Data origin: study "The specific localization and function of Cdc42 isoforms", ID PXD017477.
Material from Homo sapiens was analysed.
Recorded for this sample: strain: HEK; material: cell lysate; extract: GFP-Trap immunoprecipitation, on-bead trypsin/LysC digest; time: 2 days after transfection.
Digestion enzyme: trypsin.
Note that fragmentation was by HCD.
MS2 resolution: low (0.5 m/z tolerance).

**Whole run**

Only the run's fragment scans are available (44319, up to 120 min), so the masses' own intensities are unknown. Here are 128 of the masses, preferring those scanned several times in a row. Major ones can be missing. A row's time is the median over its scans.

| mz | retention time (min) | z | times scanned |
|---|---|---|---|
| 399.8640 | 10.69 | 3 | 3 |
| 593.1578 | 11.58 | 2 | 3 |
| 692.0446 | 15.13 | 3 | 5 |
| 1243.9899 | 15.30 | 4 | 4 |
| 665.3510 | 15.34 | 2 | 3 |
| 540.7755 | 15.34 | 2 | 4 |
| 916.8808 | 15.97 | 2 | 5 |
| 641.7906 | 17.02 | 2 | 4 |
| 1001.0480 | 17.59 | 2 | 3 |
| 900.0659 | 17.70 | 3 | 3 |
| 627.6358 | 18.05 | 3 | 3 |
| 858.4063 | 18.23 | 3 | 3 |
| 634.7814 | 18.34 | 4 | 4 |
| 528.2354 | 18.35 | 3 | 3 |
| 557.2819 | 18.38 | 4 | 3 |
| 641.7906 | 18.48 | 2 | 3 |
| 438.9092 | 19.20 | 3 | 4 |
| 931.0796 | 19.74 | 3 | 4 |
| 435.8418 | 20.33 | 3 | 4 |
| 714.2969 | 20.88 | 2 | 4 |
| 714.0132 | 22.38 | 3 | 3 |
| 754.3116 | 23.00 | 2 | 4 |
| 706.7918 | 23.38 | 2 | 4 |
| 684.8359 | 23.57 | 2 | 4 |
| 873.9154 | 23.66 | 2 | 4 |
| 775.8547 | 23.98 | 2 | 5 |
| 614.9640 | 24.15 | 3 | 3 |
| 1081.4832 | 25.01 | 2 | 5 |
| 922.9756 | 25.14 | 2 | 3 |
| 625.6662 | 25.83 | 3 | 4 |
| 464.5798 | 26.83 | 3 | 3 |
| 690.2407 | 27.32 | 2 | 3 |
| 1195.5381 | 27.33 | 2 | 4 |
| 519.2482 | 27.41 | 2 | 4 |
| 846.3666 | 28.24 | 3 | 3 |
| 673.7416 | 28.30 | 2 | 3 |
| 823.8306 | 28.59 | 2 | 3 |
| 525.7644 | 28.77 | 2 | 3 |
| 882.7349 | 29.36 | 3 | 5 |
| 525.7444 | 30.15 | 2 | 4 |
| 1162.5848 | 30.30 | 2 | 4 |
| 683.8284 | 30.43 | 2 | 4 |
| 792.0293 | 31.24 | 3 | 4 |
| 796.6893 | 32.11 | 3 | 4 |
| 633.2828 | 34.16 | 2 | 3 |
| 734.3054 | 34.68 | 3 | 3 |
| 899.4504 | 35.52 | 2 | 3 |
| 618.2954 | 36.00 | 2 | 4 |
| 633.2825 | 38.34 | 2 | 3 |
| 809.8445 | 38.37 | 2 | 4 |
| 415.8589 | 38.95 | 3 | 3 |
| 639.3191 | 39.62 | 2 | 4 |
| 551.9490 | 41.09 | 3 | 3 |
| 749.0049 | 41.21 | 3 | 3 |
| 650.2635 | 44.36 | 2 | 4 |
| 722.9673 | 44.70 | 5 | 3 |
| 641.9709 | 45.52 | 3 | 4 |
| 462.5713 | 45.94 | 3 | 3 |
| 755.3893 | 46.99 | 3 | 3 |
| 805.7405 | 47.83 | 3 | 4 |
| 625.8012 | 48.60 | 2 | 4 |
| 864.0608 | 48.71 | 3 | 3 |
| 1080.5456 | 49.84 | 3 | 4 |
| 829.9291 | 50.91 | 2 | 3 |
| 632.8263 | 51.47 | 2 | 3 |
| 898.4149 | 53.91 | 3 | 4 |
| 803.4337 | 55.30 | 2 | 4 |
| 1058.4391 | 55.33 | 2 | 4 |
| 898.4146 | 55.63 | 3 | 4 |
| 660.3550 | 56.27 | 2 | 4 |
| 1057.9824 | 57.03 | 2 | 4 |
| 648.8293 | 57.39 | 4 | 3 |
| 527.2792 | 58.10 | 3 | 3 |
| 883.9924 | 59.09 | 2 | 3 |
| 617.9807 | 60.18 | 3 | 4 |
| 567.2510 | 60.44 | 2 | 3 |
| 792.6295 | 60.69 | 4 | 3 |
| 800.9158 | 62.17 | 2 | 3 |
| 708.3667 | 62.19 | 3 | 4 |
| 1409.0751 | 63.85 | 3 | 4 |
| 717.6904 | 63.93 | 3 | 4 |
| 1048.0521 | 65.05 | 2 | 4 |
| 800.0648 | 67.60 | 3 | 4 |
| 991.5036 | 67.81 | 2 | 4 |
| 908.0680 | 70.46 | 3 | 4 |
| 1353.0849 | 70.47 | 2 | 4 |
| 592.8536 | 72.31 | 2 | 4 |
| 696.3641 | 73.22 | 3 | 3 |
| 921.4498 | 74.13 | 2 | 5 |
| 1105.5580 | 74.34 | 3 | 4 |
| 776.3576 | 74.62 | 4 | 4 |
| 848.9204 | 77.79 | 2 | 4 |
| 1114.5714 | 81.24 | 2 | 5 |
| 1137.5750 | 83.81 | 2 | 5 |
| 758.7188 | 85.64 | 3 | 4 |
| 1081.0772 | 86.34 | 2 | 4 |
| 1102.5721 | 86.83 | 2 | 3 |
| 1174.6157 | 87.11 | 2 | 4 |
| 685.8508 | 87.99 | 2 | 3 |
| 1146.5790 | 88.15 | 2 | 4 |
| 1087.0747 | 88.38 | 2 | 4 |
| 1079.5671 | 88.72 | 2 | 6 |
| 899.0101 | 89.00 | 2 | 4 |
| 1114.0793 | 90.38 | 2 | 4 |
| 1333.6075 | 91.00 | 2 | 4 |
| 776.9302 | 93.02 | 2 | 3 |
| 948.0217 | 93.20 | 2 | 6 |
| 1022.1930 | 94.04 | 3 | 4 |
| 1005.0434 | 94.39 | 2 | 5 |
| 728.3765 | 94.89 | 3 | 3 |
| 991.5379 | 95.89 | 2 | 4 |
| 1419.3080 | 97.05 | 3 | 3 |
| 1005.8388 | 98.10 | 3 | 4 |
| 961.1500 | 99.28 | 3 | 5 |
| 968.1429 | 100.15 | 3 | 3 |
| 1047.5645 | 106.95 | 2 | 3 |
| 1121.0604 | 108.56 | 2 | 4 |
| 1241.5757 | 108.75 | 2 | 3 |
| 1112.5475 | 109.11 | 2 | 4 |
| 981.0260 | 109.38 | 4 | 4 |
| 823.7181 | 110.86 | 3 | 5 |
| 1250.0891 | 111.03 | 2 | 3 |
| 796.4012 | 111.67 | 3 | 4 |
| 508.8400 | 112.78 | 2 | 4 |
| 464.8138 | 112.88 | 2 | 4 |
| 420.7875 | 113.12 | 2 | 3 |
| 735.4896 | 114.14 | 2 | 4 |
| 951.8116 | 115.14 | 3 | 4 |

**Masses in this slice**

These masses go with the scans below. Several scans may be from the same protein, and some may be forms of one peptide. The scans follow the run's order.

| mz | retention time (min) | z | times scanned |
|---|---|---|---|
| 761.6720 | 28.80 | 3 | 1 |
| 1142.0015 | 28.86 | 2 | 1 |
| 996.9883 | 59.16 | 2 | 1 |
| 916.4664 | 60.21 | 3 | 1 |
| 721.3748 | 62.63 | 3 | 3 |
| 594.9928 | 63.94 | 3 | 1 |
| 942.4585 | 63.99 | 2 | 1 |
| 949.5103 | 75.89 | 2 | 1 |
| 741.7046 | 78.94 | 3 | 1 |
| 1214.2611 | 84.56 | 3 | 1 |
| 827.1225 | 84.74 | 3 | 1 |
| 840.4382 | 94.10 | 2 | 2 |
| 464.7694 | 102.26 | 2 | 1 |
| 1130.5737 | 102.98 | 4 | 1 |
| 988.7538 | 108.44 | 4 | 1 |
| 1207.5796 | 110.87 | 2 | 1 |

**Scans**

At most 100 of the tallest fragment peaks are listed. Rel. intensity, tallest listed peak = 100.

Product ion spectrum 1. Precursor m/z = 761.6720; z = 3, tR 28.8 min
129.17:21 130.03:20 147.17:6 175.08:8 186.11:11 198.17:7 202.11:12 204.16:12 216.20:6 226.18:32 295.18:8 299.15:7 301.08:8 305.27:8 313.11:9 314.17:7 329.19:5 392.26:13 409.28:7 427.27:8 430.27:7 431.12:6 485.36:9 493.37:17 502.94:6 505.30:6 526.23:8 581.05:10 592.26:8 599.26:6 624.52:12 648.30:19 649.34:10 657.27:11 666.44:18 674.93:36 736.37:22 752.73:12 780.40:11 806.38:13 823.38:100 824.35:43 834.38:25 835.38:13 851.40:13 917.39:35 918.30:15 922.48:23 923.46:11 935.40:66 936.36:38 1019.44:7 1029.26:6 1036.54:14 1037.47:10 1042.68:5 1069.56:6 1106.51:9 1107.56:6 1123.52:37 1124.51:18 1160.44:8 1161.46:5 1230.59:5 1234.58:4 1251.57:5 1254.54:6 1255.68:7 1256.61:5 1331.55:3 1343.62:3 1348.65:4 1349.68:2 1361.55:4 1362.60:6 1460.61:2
Annotation:
147.17 y(1) +K
204.16 y(2) +G
305.27 y(3) +T
392.26 y(4) +S
493.37 y(5) +T
736.37 y(7) +NE
823.38 y(8) +S
922.48 y(9) +V
1036.54 y(10) +N
1123.52 y(11) +S
1251.57 y(12) +Q
1348.65 y(13) +P
674.93 y(13)^2
485.36 b(4)
648.30 b(5) +Y
834.38 b(6) +W
935.40 b(7) +T
1160.44 b(9) +PQ
581.05 b(9)^2
624.52 b(10)^2 +S
1361.55 b(11) +N
1460.61 b(12) +V
129.17 y(1)-H2O
186.11 y(2)-H2O
1106.51 y(11)-NH3
1234.58 y(12)-NH3
917.39 b(7)-H2O
1230.59 b(10)-NH3
1343.62 b(11)-H2O
806.38 y(8)-NH3 or a(6)
649.34 b(5) M+1
824.35 y(8) M+1
835.38 b(6) M+1
918.30 b(7)-H2O M+1
923.46 y(9) M+1
936.36 b(7) M+1
1037.47 y(10) M+1
1107.56 y(11)-NH3 M+1
1124.51 y(11) M+1
1161.46 b(9) M+1
1349.68 y(13) M+1
Call: MSEHYWTPQSNVSNETSTGK, probability 0.99

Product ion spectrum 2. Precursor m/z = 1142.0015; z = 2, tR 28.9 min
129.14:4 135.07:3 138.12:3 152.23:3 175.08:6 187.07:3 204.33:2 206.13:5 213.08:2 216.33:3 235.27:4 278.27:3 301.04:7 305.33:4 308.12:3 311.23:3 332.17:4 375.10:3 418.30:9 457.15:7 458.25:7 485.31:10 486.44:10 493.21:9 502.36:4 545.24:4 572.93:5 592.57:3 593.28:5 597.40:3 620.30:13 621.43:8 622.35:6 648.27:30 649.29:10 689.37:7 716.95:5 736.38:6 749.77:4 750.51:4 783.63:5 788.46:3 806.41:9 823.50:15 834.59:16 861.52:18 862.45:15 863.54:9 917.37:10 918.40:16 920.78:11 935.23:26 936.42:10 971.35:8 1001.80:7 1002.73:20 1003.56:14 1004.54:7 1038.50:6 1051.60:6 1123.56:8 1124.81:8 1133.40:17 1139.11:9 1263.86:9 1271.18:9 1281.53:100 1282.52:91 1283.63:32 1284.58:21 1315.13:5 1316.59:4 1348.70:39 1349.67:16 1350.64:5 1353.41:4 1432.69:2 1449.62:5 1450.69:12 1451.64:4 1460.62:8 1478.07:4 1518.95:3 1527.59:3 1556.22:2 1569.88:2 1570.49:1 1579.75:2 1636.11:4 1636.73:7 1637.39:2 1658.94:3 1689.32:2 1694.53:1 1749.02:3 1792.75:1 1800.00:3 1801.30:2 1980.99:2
The same neutral mass as scan 1, in a different charge state and at about the same time. The peaks in common include scan 1's b(12), y(2), y(3), y(5), y(7), y(8), y(11) and y(13).
Annotation:
204.33 y(2) +GK
305.33 y(3) +T
493.21 y(5) +TS
736.38 y(7) +NE
823.50 y(8) +S
1123.56 y(11) +SNV
1348.70 y(13) +PQ
1449.62 y(14) +T
485.31 b(4)
648.27 b(5) +Y
834.59 b(6) +W
935.23 b(7) +T
1460.62 b(12)
129.14 y(1)-H2O
917.37 b(7)-H2O
918.40 b(7)-NH3
457.15 a(4)
620.30 a(5)
806.41 a(6) or y(8)-NH3
1133.40 p-H2O^2
649.29 b(5) M+1
936.42 b(7) M+1
1349.67 y(13) M+1
Call: MSEHYWTPQSNVSNETSTGK, probability 0.99

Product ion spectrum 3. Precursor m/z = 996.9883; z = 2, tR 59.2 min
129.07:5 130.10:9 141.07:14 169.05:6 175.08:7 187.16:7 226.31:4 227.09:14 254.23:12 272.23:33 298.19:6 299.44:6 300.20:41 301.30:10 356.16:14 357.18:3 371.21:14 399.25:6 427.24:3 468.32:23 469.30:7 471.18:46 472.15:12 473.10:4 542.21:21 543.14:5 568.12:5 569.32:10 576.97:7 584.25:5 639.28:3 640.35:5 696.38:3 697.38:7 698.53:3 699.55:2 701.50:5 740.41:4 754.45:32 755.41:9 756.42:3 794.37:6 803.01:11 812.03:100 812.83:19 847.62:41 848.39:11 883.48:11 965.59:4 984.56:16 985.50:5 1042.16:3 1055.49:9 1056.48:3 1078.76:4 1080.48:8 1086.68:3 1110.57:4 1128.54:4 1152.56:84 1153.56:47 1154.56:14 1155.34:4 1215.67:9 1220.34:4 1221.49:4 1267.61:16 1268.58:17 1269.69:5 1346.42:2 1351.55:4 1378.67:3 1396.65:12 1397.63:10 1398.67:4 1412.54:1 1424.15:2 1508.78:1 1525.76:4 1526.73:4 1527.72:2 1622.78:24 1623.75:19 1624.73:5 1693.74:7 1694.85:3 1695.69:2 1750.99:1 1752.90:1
Annotation:
175.08 y(1) +R
569.32 y(5)
640.35 y(6) +A
697.38 y(7) +G
754.45 y(8) +G
883.48 y(9) +E
984.56 y(10) +T
1055.49 y(11) +A
1152.56 y(12) +P
576.97 y(12)^2
1267.61 y(13) +D
1396.65 y(14) +E
812.03 y(16)^2 +PE
847.62 y(17)^2 +A
300.20 b(2) +LW
1110.57 b(10)
254.23 y(2)-H2O
1378.67 y(14)-H2O
803.01 y(16)-H2O^2
1268.58 a(12)
272.23 y(2) or a(2)
371.21 y(3) or b(3)
468.32 y(4) or b(4)
1622.78 y(16) or b(16)
698.53 y(7) M+1
755.41 y(8) M+1
985.50 y(10) M+1
1056.48 y(11) M+1
1153.56 y(12) M+1
1397.63 y(14) M+1
Call: LWAPEEDPATEGGATPVPR, probability 0.99

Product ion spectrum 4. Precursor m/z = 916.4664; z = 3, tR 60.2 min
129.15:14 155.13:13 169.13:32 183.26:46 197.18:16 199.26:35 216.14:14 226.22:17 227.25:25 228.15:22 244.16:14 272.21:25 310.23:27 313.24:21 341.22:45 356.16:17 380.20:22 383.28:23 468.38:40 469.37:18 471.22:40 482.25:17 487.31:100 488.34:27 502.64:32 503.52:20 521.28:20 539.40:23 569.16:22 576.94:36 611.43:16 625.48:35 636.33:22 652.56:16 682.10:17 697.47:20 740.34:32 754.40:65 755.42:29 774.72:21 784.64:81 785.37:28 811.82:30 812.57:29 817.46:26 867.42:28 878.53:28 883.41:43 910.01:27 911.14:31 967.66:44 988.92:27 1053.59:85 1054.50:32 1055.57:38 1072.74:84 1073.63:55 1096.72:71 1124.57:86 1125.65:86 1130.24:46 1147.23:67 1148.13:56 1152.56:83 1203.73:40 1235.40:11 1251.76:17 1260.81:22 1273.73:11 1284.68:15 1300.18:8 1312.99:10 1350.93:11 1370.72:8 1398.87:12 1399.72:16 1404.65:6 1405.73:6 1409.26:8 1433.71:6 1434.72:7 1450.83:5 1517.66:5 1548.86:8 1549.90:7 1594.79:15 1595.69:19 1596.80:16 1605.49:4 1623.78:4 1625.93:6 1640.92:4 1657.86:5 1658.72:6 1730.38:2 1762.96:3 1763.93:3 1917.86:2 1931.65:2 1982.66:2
Annotation:
272.21 y(2) +PR
468.38 y(4) +PV
697.47 y(7) +GAT
883.41 y(9) +EG
1055.57 y(11) +AT
1152.56 y(12) +P
576.94 y(12)^2
811.82 y(16)^2
1260.81 y(23)^2
878.53 y(24)^3 +I
227.25 b(2) +LI
867.42 b(7)
1053.59 b(8) +W
1124.57 b(9) +A
611.43 b(10)^2 +P
740.34 b(12)^2 +EE
1594.79 b(13) +D
1762.96 b(15) +PA
1251.76 y(23)-H2O^2
1203.73 b(10)-H2O
199.26 a(2)
754.40 y(8) or b(6)
1054.50 b(8) M+1
1763.93 b(15) M+1
Call: LIQQDRLWAPEEDPATEGGATPVPR isolated at M+1, probability 0.99

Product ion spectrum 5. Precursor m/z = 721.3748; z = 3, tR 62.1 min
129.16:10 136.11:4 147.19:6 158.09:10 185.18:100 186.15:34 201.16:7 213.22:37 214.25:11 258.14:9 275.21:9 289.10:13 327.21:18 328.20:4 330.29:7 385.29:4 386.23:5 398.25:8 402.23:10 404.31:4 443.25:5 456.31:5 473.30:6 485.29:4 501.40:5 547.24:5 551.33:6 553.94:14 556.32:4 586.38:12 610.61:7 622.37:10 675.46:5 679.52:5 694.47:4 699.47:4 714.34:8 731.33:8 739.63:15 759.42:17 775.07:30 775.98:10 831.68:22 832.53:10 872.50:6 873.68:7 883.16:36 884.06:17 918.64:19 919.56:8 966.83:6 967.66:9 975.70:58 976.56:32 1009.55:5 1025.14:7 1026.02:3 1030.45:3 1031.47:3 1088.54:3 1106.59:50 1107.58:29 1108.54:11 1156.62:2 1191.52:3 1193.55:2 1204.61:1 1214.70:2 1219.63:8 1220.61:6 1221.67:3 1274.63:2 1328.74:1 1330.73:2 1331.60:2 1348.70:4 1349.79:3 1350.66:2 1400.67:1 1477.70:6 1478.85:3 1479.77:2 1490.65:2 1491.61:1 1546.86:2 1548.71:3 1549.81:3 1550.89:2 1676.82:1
Annotation:
147.19 y(1) +K
275.21 y(2) +Q
404.31 y(3) +E
551.33 y(4) +F
622.37 y(5) +A
759.42 y(6) +H
872.50 y(7) +I
1009.55 y(8) +H
1106.59 y(9) +P
553.94 y(9)^2
1219.63 y(10) +L
610.61 y(10)^2
1348.70 y(11) +E
1477.70 y(12) +E
739.63 y(12)^2
1548.71 y(13) +A
775.07 y(13)^2
831.68 y(14)^2 +L
883.16 y(15)^2 +C
918.64 y(16)^2 +A
975.70 y(17)^2 +N
1025.14 y(18)^2 +V
213.22 b(2) +LV
327.21 b(3) +N
398.25 b(4) +A
501.40 b(5) +C
129.16 y(1)-H2O
258.14 y(2)-NH3
386.23 y(3)-H2O
1088.54 y(9)-H2O
185.18 a(2)
473.30 a(5)
586.38 a(6)
1107.58 y(9) M+1
1220.61 y(10) M+1
1349.79 y(11) M+1
1478.85 y(12) M+1
1549.81 y(13) M+1
Call: LVNACLAEELPHIHAFEQK, probability 0.90

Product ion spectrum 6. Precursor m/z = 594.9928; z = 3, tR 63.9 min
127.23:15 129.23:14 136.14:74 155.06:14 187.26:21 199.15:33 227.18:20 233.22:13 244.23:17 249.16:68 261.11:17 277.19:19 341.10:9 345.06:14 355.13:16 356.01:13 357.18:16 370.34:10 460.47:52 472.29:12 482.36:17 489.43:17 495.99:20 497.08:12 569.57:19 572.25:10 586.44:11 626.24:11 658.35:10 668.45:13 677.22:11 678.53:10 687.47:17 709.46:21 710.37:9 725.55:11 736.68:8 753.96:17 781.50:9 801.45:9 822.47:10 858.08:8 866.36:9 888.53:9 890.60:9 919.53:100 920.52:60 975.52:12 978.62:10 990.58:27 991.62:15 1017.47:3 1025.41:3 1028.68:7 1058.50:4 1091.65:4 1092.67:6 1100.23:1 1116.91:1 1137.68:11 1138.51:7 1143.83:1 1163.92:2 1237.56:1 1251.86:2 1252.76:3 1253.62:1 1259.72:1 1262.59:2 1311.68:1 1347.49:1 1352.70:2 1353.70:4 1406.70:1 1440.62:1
Annotation:
482.36 y(4)
709.46 y(6) +IN
355.13 y(6)^2
822.47 y(7) +I
919.53 y(8) +P
460.47 y(8)^2
990.58 y(9) +A
495.99 y(9)^2
1137.68 y(10) +F
569.57 y(10)^2
626.24 y(11)^2 +N
1352.70 y(12) +T
677.22 y(12)^2
725.55 y(13)^2 +P
753.96 y(14)^2 +G
277.19 b(2) +LY
472.29 b(9)-H2O^2
249.16 a(2)
136.14 immonium Y
710.37 y(6) M+1
920.52 y(8) M+1
991.62 y(9) M+1
1138.51 y(10) M+1
Call: LYGPTNFAPIINHVAR, probability 0.99

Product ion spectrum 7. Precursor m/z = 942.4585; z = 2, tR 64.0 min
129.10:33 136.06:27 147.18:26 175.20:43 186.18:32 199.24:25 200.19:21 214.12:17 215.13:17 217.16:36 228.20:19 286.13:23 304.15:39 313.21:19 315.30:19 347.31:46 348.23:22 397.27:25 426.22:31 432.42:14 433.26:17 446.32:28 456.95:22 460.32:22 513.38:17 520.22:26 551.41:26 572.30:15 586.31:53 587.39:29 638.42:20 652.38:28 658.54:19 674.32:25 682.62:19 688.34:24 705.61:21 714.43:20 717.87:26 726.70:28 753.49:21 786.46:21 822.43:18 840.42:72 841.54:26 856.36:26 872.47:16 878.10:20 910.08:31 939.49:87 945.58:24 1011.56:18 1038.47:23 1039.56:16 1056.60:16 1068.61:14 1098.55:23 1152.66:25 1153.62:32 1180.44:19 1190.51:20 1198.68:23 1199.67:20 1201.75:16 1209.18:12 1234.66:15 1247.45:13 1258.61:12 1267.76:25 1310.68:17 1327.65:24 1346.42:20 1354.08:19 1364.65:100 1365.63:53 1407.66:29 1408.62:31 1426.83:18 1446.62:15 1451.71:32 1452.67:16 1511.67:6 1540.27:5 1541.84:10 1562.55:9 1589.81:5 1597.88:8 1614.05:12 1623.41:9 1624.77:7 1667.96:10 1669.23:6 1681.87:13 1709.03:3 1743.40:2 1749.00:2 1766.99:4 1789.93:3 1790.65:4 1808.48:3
Annotation:
147.18 y(1) +K
347.31 y(3) +SI
551.41 y(5) +GF
652.38 y(6) +T
753.49 y(7) +T
840.42 y(8) +S
939.49 y(9) +V
1038.47 y(10) +V
1152.66 y(11) +N
1267.76 y(12) +D
1364.65 y(13) +P
1451.71 y(14) +S
1667.96 y(16) +SE
217.16 b(2) +LC
304.15 b(3) +S
433.26 b(4) +E
520.22 b(5) +S
1624.77 b(16)
129.10 y(1)-H2O
822.43 y(8)-H2O
286.13 b(3)-H2O
841.54 y(8) M+1
1039.56 y(10) M+1
1365.63 y(13) M+1
1452.67 y(14) M+1
Call: LCSESPDNVVSTTGFSIK, probability 0.90

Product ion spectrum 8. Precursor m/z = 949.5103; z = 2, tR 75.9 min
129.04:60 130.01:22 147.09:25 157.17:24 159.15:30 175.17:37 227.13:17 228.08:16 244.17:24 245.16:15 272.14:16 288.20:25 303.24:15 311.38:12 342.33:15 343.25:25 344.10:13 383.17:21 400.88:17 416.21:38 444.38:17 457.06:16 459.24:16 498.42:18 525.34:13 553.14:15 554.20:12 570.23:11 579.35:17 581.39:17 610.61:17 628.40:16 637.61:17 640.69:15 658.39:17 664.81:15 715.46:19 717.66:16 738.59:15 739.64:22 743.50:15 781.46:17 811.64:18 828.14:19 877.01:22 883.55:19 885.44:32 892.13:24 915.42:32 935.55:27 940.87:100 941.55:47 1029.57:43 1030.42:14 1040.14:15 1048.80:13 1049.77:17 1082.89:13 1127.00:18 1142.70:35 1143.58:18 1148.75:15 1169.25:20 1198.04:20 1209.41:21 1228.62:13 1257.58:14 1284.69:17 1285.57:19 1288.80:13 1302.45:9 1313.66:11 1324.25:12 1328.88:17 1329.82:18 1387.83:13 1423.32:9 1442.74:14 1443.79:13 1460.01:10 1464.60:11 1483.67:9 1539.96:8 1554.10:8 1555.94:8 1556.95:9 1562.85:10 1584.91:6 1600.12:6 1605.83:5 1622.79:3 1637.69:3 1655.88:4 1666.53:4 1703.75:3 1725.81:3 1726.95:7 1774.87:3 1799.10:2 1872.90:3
Annotation:
175.17 y(1) +R
303.24 y(2) +Q
416.21 y(3) +I
915.42 y(7)
1029.57 y(8) +N
1142.70 y(9) +L
1328.88 y(10) +W
1442.74 y(11) +N
1555.94 y(12) +L
828.14 y(13)^2 +V
885.44 y(14)^2 +D
244.17 b(2) +QD
343.25 b(3) +V
570.23 b(5) +LN
157.17 y(1)-H2O
227.13 b(2)-NH3
940.87 p-H2O^2
159.15 immonium W
1030.42 y(8) M+1
1143.58 y(9) M+1
1329.82 y(10) M+1
1443.79 y(11) M+1
1556.95 y(12) M+1
Call: QDVLNWLNEEKIIQR, probability 0.99

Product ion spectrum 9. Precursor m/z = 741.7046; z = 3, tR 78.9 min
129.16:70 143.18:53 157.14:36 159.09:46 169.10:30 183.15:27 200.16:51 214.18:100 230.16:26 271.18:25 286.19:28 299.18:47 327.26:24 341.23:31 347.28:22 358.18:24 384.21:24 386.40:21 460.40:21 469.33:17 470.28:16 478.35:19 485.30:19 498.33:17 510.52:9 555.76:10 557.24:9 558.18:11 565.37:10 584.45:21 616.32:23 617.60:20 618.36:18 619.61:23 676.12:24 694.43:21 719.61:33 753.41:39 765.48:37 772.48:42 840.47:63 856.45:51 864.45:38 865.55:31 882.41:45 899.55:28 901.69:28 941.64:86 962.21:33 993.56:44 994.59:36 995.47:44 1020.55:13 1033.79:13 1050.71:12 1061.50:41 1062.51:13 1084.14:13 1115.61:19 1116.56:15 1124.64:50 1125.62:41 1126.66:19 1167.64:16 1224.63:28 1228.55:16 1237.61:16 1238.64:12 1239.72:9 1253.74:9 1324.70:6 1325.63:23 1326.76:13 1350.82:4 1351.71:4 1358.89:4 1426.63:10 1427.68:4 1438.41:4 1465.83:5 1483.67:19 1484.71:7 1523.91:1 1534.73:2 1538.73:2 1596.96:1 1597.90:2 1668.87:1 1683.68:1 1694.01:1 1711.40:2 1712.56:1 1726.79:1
Annotation:
341.23 y(3) +HGK
469.33 y(4) +Q
616.32 y(5) +F
358.18 y(6)^2 +V
772.48 y(7) +G
1061.50 y(10) +SCV
1224.63 y(11) +Y
1325.63 y(12) +T
1426.63 y(13) +T
1483.67 y(14) +G
856.45 y(16)^2 +DL
941.64 y(18)^2 +GI
1033.79 y(20)^2 +AI
753.41 b(16)^2
129.16 y(1)-H2O
1465.83 y(14)-H2O
1228.55 b(13)-H2O
1062.51 y(10) M+1
1326.76 y(12) M+1
1427.68 y(13) M+1
1484.71 y(14) M+1
Call: GPAIGIDLGTTYSCVGVFQHGK isolated at M+3, probability 0.90 or DGKTLNDELEIIEGMKFDR, probability 0.05
The evidence is split between these peptides.

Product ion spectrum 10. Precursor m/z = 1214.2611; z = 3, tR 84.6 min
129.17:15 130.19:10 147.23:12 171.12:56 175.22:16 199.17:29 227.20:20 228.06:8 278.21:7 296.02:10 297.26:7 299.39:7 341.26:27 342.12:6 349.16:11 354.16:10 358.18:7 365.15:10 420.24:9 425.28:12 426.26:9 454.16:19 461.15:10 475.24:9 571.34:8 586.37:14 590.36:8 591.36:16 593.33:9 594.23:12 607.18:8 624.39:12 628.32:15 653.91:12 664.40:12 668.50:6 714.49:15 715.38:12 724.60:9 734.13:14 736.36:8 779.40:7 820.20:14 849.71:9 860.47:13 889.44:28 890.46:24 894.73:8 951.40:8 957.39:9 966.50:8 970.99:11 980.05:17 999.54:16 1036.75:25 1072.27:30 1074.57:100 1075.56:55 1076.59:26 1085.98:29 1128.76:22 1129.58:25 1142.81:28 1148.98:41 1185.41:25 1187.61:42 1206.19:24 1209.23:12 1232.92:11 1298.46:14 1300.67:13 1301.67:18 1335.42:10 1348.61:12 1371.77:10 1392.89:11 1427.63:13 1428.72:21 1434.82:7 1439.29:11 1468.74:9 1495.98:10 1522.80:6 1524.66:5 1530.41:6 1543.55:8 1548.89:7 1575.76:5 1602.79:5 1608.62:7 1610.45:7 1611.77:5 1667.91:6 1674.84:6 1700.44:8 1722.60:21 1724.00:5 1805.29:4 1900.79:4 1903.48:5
Annotation: nothing assigned
Call: not identified

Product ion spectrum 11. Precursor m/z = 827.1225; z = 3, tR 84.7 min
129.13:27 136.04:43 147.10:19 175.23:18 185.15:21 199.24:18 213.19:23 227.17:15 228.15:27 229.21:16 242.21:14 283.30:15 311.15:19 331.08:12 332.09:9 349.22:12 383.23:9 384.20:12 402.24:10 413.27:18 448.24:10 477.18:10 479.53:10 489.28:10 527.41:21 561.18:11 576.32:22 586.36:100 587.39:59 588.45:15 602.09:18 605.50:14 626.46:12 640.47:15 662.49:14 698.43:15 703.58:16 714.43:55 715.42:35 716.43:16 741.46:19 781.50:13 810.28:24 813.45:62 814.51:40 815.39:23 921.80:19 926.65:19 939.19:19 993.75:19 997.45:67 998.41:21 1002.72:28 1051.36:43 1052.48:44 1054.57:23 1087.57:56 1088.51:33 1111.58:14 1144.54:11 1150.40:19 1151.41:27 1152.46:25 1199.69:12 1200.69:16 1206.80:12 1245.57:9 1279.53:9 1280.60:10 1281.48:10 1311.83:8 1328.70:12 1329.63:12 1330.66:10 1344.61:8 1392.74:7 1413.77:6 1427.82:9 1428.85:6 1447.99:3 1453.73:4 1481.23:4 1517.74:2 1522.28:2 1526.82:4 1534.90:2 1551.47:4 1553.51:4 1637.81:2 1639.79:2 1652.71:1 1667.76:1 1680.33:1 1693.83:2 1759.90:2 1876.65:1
Annotation:
147.10 y(1) +K
448.24 y(4) +GML
561.18 y(5) +I
1087.57 y(9)
1200.69 y(10) +I
1328.70 y(11) +Q
1427.82 y(12) +V
714.43 y(12)^2
1526.82 y(13) +V
1051.36 y(18)^2
781.50 y(20)^3 +LQ
662.49 b(6)
413.27 b(7)^2 +Y
477.18 b(8)^2 +Q
1052.48 b(9) +V
1151.41 b(10) +V
576.32 b(10)^2
1279.53 b(11) +Q
1392.74 b(12) +I
1652.71 b(14) +PY
810.28 y(7)-NH3
640.47 b(11)^2 or b(16)^3
136.04 immonium Y
1088.51 y(9) M+1
1152.46 b(10) M+1
1329.63 y(11) M+1
1428.85 y(12) M+1
Call: HLQLLGYQVVQIPYHEIGMLK, probability 0.98

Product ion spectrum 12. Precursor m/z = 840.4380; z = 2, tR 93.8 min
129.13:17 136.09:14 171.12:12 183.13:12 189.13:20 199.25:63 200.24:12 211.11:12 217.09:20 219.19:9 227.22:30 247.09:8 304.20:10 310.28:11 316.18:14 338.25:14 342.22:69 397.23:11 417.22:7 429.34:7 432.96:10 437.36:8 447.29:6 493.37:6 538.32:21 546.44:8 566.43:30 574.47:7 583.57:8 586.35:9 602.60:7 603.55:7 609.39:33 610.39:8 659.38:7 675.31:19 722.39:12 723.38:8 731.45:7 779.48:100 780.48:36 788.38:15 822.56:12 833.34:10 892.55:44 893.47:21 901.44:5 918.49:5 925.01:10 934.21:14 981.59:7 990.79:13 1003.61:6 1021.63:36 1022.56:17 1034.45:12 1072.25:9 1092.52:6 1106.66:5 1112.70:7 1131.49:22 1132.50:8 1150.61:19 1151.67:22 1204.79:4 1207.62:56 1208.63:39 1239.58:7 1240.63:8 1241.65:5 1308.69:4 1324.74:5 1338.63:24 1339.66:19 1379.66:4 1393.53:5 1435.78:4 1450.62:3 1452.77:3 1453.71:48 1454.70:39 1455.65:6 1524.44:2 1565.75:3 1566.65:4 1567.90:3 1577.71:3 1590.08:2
Annotation: nothing assigned
Call: unassigned

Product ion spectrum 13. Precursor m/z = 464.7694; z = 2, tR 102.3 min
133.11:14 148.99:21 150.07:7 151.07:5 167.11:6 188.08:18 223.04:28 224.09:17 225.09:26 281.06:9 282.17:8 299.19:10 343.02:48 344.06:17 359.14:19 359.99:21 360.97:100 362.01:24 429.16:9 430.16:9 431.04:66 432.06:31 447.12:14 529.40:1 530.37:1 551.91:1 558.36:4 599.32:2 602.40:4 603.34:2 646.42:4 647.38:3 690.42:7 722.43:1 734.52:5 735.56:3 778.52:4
Annotation: nothing assigned
Call: none found

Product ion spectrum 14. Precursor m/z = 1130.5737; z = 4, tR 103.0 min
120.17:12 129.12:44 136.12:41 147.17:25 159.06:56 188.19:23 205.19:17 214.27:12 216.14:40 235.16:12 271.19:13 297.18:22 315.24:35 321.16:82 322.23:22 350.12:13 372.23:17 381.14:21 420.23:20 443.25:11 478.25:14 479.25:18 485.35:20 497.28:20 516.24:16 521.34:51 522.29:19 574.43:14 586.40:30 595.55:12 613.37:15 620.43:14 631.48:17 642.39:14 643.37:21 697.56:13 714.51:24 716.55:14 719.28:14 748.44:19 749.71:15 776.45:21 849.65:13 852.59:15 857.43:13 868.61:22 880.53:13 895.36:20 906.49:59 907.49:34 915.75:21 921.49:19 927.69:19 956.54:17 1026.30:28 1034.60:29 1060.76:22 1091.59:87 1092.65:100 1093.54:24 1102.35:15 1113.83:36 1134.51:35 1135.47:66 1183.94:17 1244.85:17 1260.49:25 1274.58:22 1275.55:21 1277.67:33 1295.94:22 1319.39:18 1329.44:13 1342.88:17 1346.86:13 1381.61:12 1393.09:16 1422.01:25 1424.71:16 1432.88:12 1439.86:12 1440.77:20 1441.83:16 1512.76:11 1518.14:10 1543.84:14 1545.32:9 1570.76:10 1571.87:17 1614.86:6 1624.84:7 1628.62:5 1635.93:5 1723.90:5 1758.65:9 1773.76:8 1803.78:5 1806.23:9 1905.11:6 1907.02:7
Annotation: nothing assigned
Call: unidentified

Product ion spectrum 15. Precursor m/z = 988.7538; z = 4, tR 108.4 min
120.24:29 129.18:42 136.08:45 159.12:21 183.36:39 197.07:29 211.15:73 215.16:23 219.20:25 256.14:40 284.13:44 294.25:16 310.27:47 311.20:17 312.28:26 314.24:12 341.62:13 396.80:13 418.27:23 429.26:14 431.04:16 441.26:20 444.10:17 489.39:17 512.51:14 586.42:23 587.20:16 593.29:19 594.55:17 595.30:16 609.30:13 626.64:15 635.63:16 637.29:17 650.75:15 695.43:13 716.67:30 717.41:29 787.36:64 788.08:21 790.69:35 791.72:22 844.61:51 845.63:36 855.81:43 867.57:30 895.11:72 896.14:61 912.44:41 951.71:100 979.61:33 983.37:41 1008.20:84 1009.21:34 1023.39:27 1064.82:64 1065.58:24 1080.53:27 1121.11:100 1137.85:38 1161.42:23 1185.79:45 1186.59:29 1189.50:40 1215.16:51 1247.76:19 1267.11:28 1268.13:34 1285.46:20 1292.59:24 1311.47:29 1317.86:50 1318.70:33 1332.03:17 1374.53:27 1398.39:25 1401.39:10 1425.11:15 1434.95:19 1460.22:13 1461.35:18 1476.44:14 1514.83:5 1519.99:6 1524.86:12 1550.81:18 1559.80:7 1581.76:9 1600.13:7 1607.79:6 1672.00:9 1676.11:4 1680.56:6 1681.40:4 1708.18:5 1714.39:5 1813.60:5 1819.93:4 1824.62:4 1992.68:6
Annotation:
444.10 y(4)
844.61 y(16)^2
951.71 y(18)^2 +LT
1008.20 y(19)^2 +L
1064.82 y(20)^2 +L
1121.11 y(21)^2 +L
219.20 b(2) +FA
418.27 b(4) +AQ
489.39 b(5) +A
983.37 b(10)
717.41 b(14)^2
1824.62 b(17) +FML
256.14 y(2)-H2O
1476.44 y(27)-H2O^2
895.11 y(24)^3 or y(17)^2
136.08 immonium Y
Call: FAAQAAHQGTASQ[Deamidated]YFMLLLLTDGAVTDVEATREAVVR, probability 0.50 or FAAQAAHQGTASQYFMLLLLTDGAVTDVEATREAVVR isolated at M+1, probability 0.30 or FAAQAAHQ[Deamidated]GTASQYFMLLLLTDGAVTDVEATREAVVR, probability 0.05

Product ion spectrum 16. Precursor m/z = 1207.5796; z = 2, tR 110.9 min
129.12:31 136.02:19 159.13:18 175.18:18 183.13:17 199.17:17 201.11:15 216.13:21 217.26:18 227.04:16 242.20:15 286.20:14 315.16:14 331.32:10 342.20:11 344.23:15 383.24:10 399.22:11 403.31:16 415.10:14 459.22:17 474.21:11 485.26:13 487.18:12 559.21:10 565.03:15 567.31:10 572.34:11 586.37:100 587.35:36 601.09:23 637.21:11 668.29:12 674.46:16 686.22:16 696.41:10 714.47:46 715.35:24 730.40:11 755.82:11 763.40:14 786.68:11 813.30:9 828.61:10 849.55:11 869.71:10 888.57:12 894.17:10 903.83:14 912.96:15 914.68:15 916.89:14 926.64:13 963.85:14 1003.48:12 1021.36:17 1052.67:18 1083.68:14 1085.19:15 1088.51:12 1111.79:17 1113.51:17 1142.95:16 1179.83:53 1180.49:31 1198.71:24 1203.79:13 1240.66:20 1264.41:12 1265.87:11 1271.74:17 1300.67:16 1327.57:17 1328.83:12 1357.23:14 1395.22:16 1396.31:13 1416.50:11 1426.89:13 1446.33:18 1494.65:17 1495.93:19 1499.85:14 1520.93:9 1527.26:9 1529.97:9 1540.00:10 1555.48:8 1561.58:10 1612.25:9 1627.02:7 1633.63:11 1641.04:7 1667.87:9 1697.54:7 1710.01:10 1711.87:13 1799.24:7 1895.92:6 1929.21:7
Annotation: nothing assigned
Call: no confident match

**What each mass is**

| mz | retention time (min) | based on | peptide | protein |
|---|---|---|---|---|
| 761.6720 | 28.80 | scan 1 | MSEHYWTPQSNVSNETSTGK | USP24 |
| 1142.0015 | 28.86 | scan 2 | MSEHYWTPQSNVSNETSTGK | USP24 |
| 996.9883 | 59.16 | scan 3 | LWAPEEDPATEGGATPVPR | CARMIL2 |
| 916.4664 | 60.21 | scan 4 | LIQQDRLWAPEEDPATEGGATPVPR isolated at M+1 | CARMIL2 |
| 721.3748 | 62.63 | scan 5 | LVNACLAEELPHIHAFEQK | BOLA2 |
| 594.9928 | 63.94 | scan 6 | LYGPTNFAPIINHVAR | CPNE1 |
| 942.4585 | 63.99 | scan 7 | LCSESPDNVVSTTGFSIK | ARL15 |
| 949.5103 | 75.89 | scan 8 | QDVLNWLNEEKIIQR | PPP6R3 |
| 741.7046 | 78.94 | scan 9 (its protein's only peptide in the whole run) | GPAIGIDLGTTYSCVGVFQHGK isolated at M+3 | HSPA2 (rests on one peptide) |
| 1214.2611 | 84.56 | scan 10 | unassigned | - |
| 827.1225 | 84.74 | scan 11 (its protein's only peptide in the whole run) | HLQLLGYQVVQIPYHEIGMLK | FASTKD3 (rests on one peptide) |
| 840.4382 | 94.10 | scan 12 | unassigned | - |
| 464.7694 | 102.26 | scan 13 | unassigned | - |
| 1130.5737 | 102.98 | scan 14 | unassigned | - |
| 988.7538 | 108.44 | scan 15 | FAAQAAHQGTASQ[Deamidated]YFMLLLLTDGAVTDVEATREAVVR (modification uncertain) | CPNE1 |
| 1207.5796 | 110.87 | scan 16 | unassigned | - |

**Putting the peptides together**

- Scans 3 and 4: 2 peptides of Capping protein, Arp2/3 and myosin-I linker protein 2 (CARMIL2, Q6F5E8). These scans cover residues 1068-1092 of its 1435 residues.
- Scans 6 and 15: 2 peptides of Copine-1 (CPNE1, Q99829). These scans cover residues 385-437 of its 537 residues.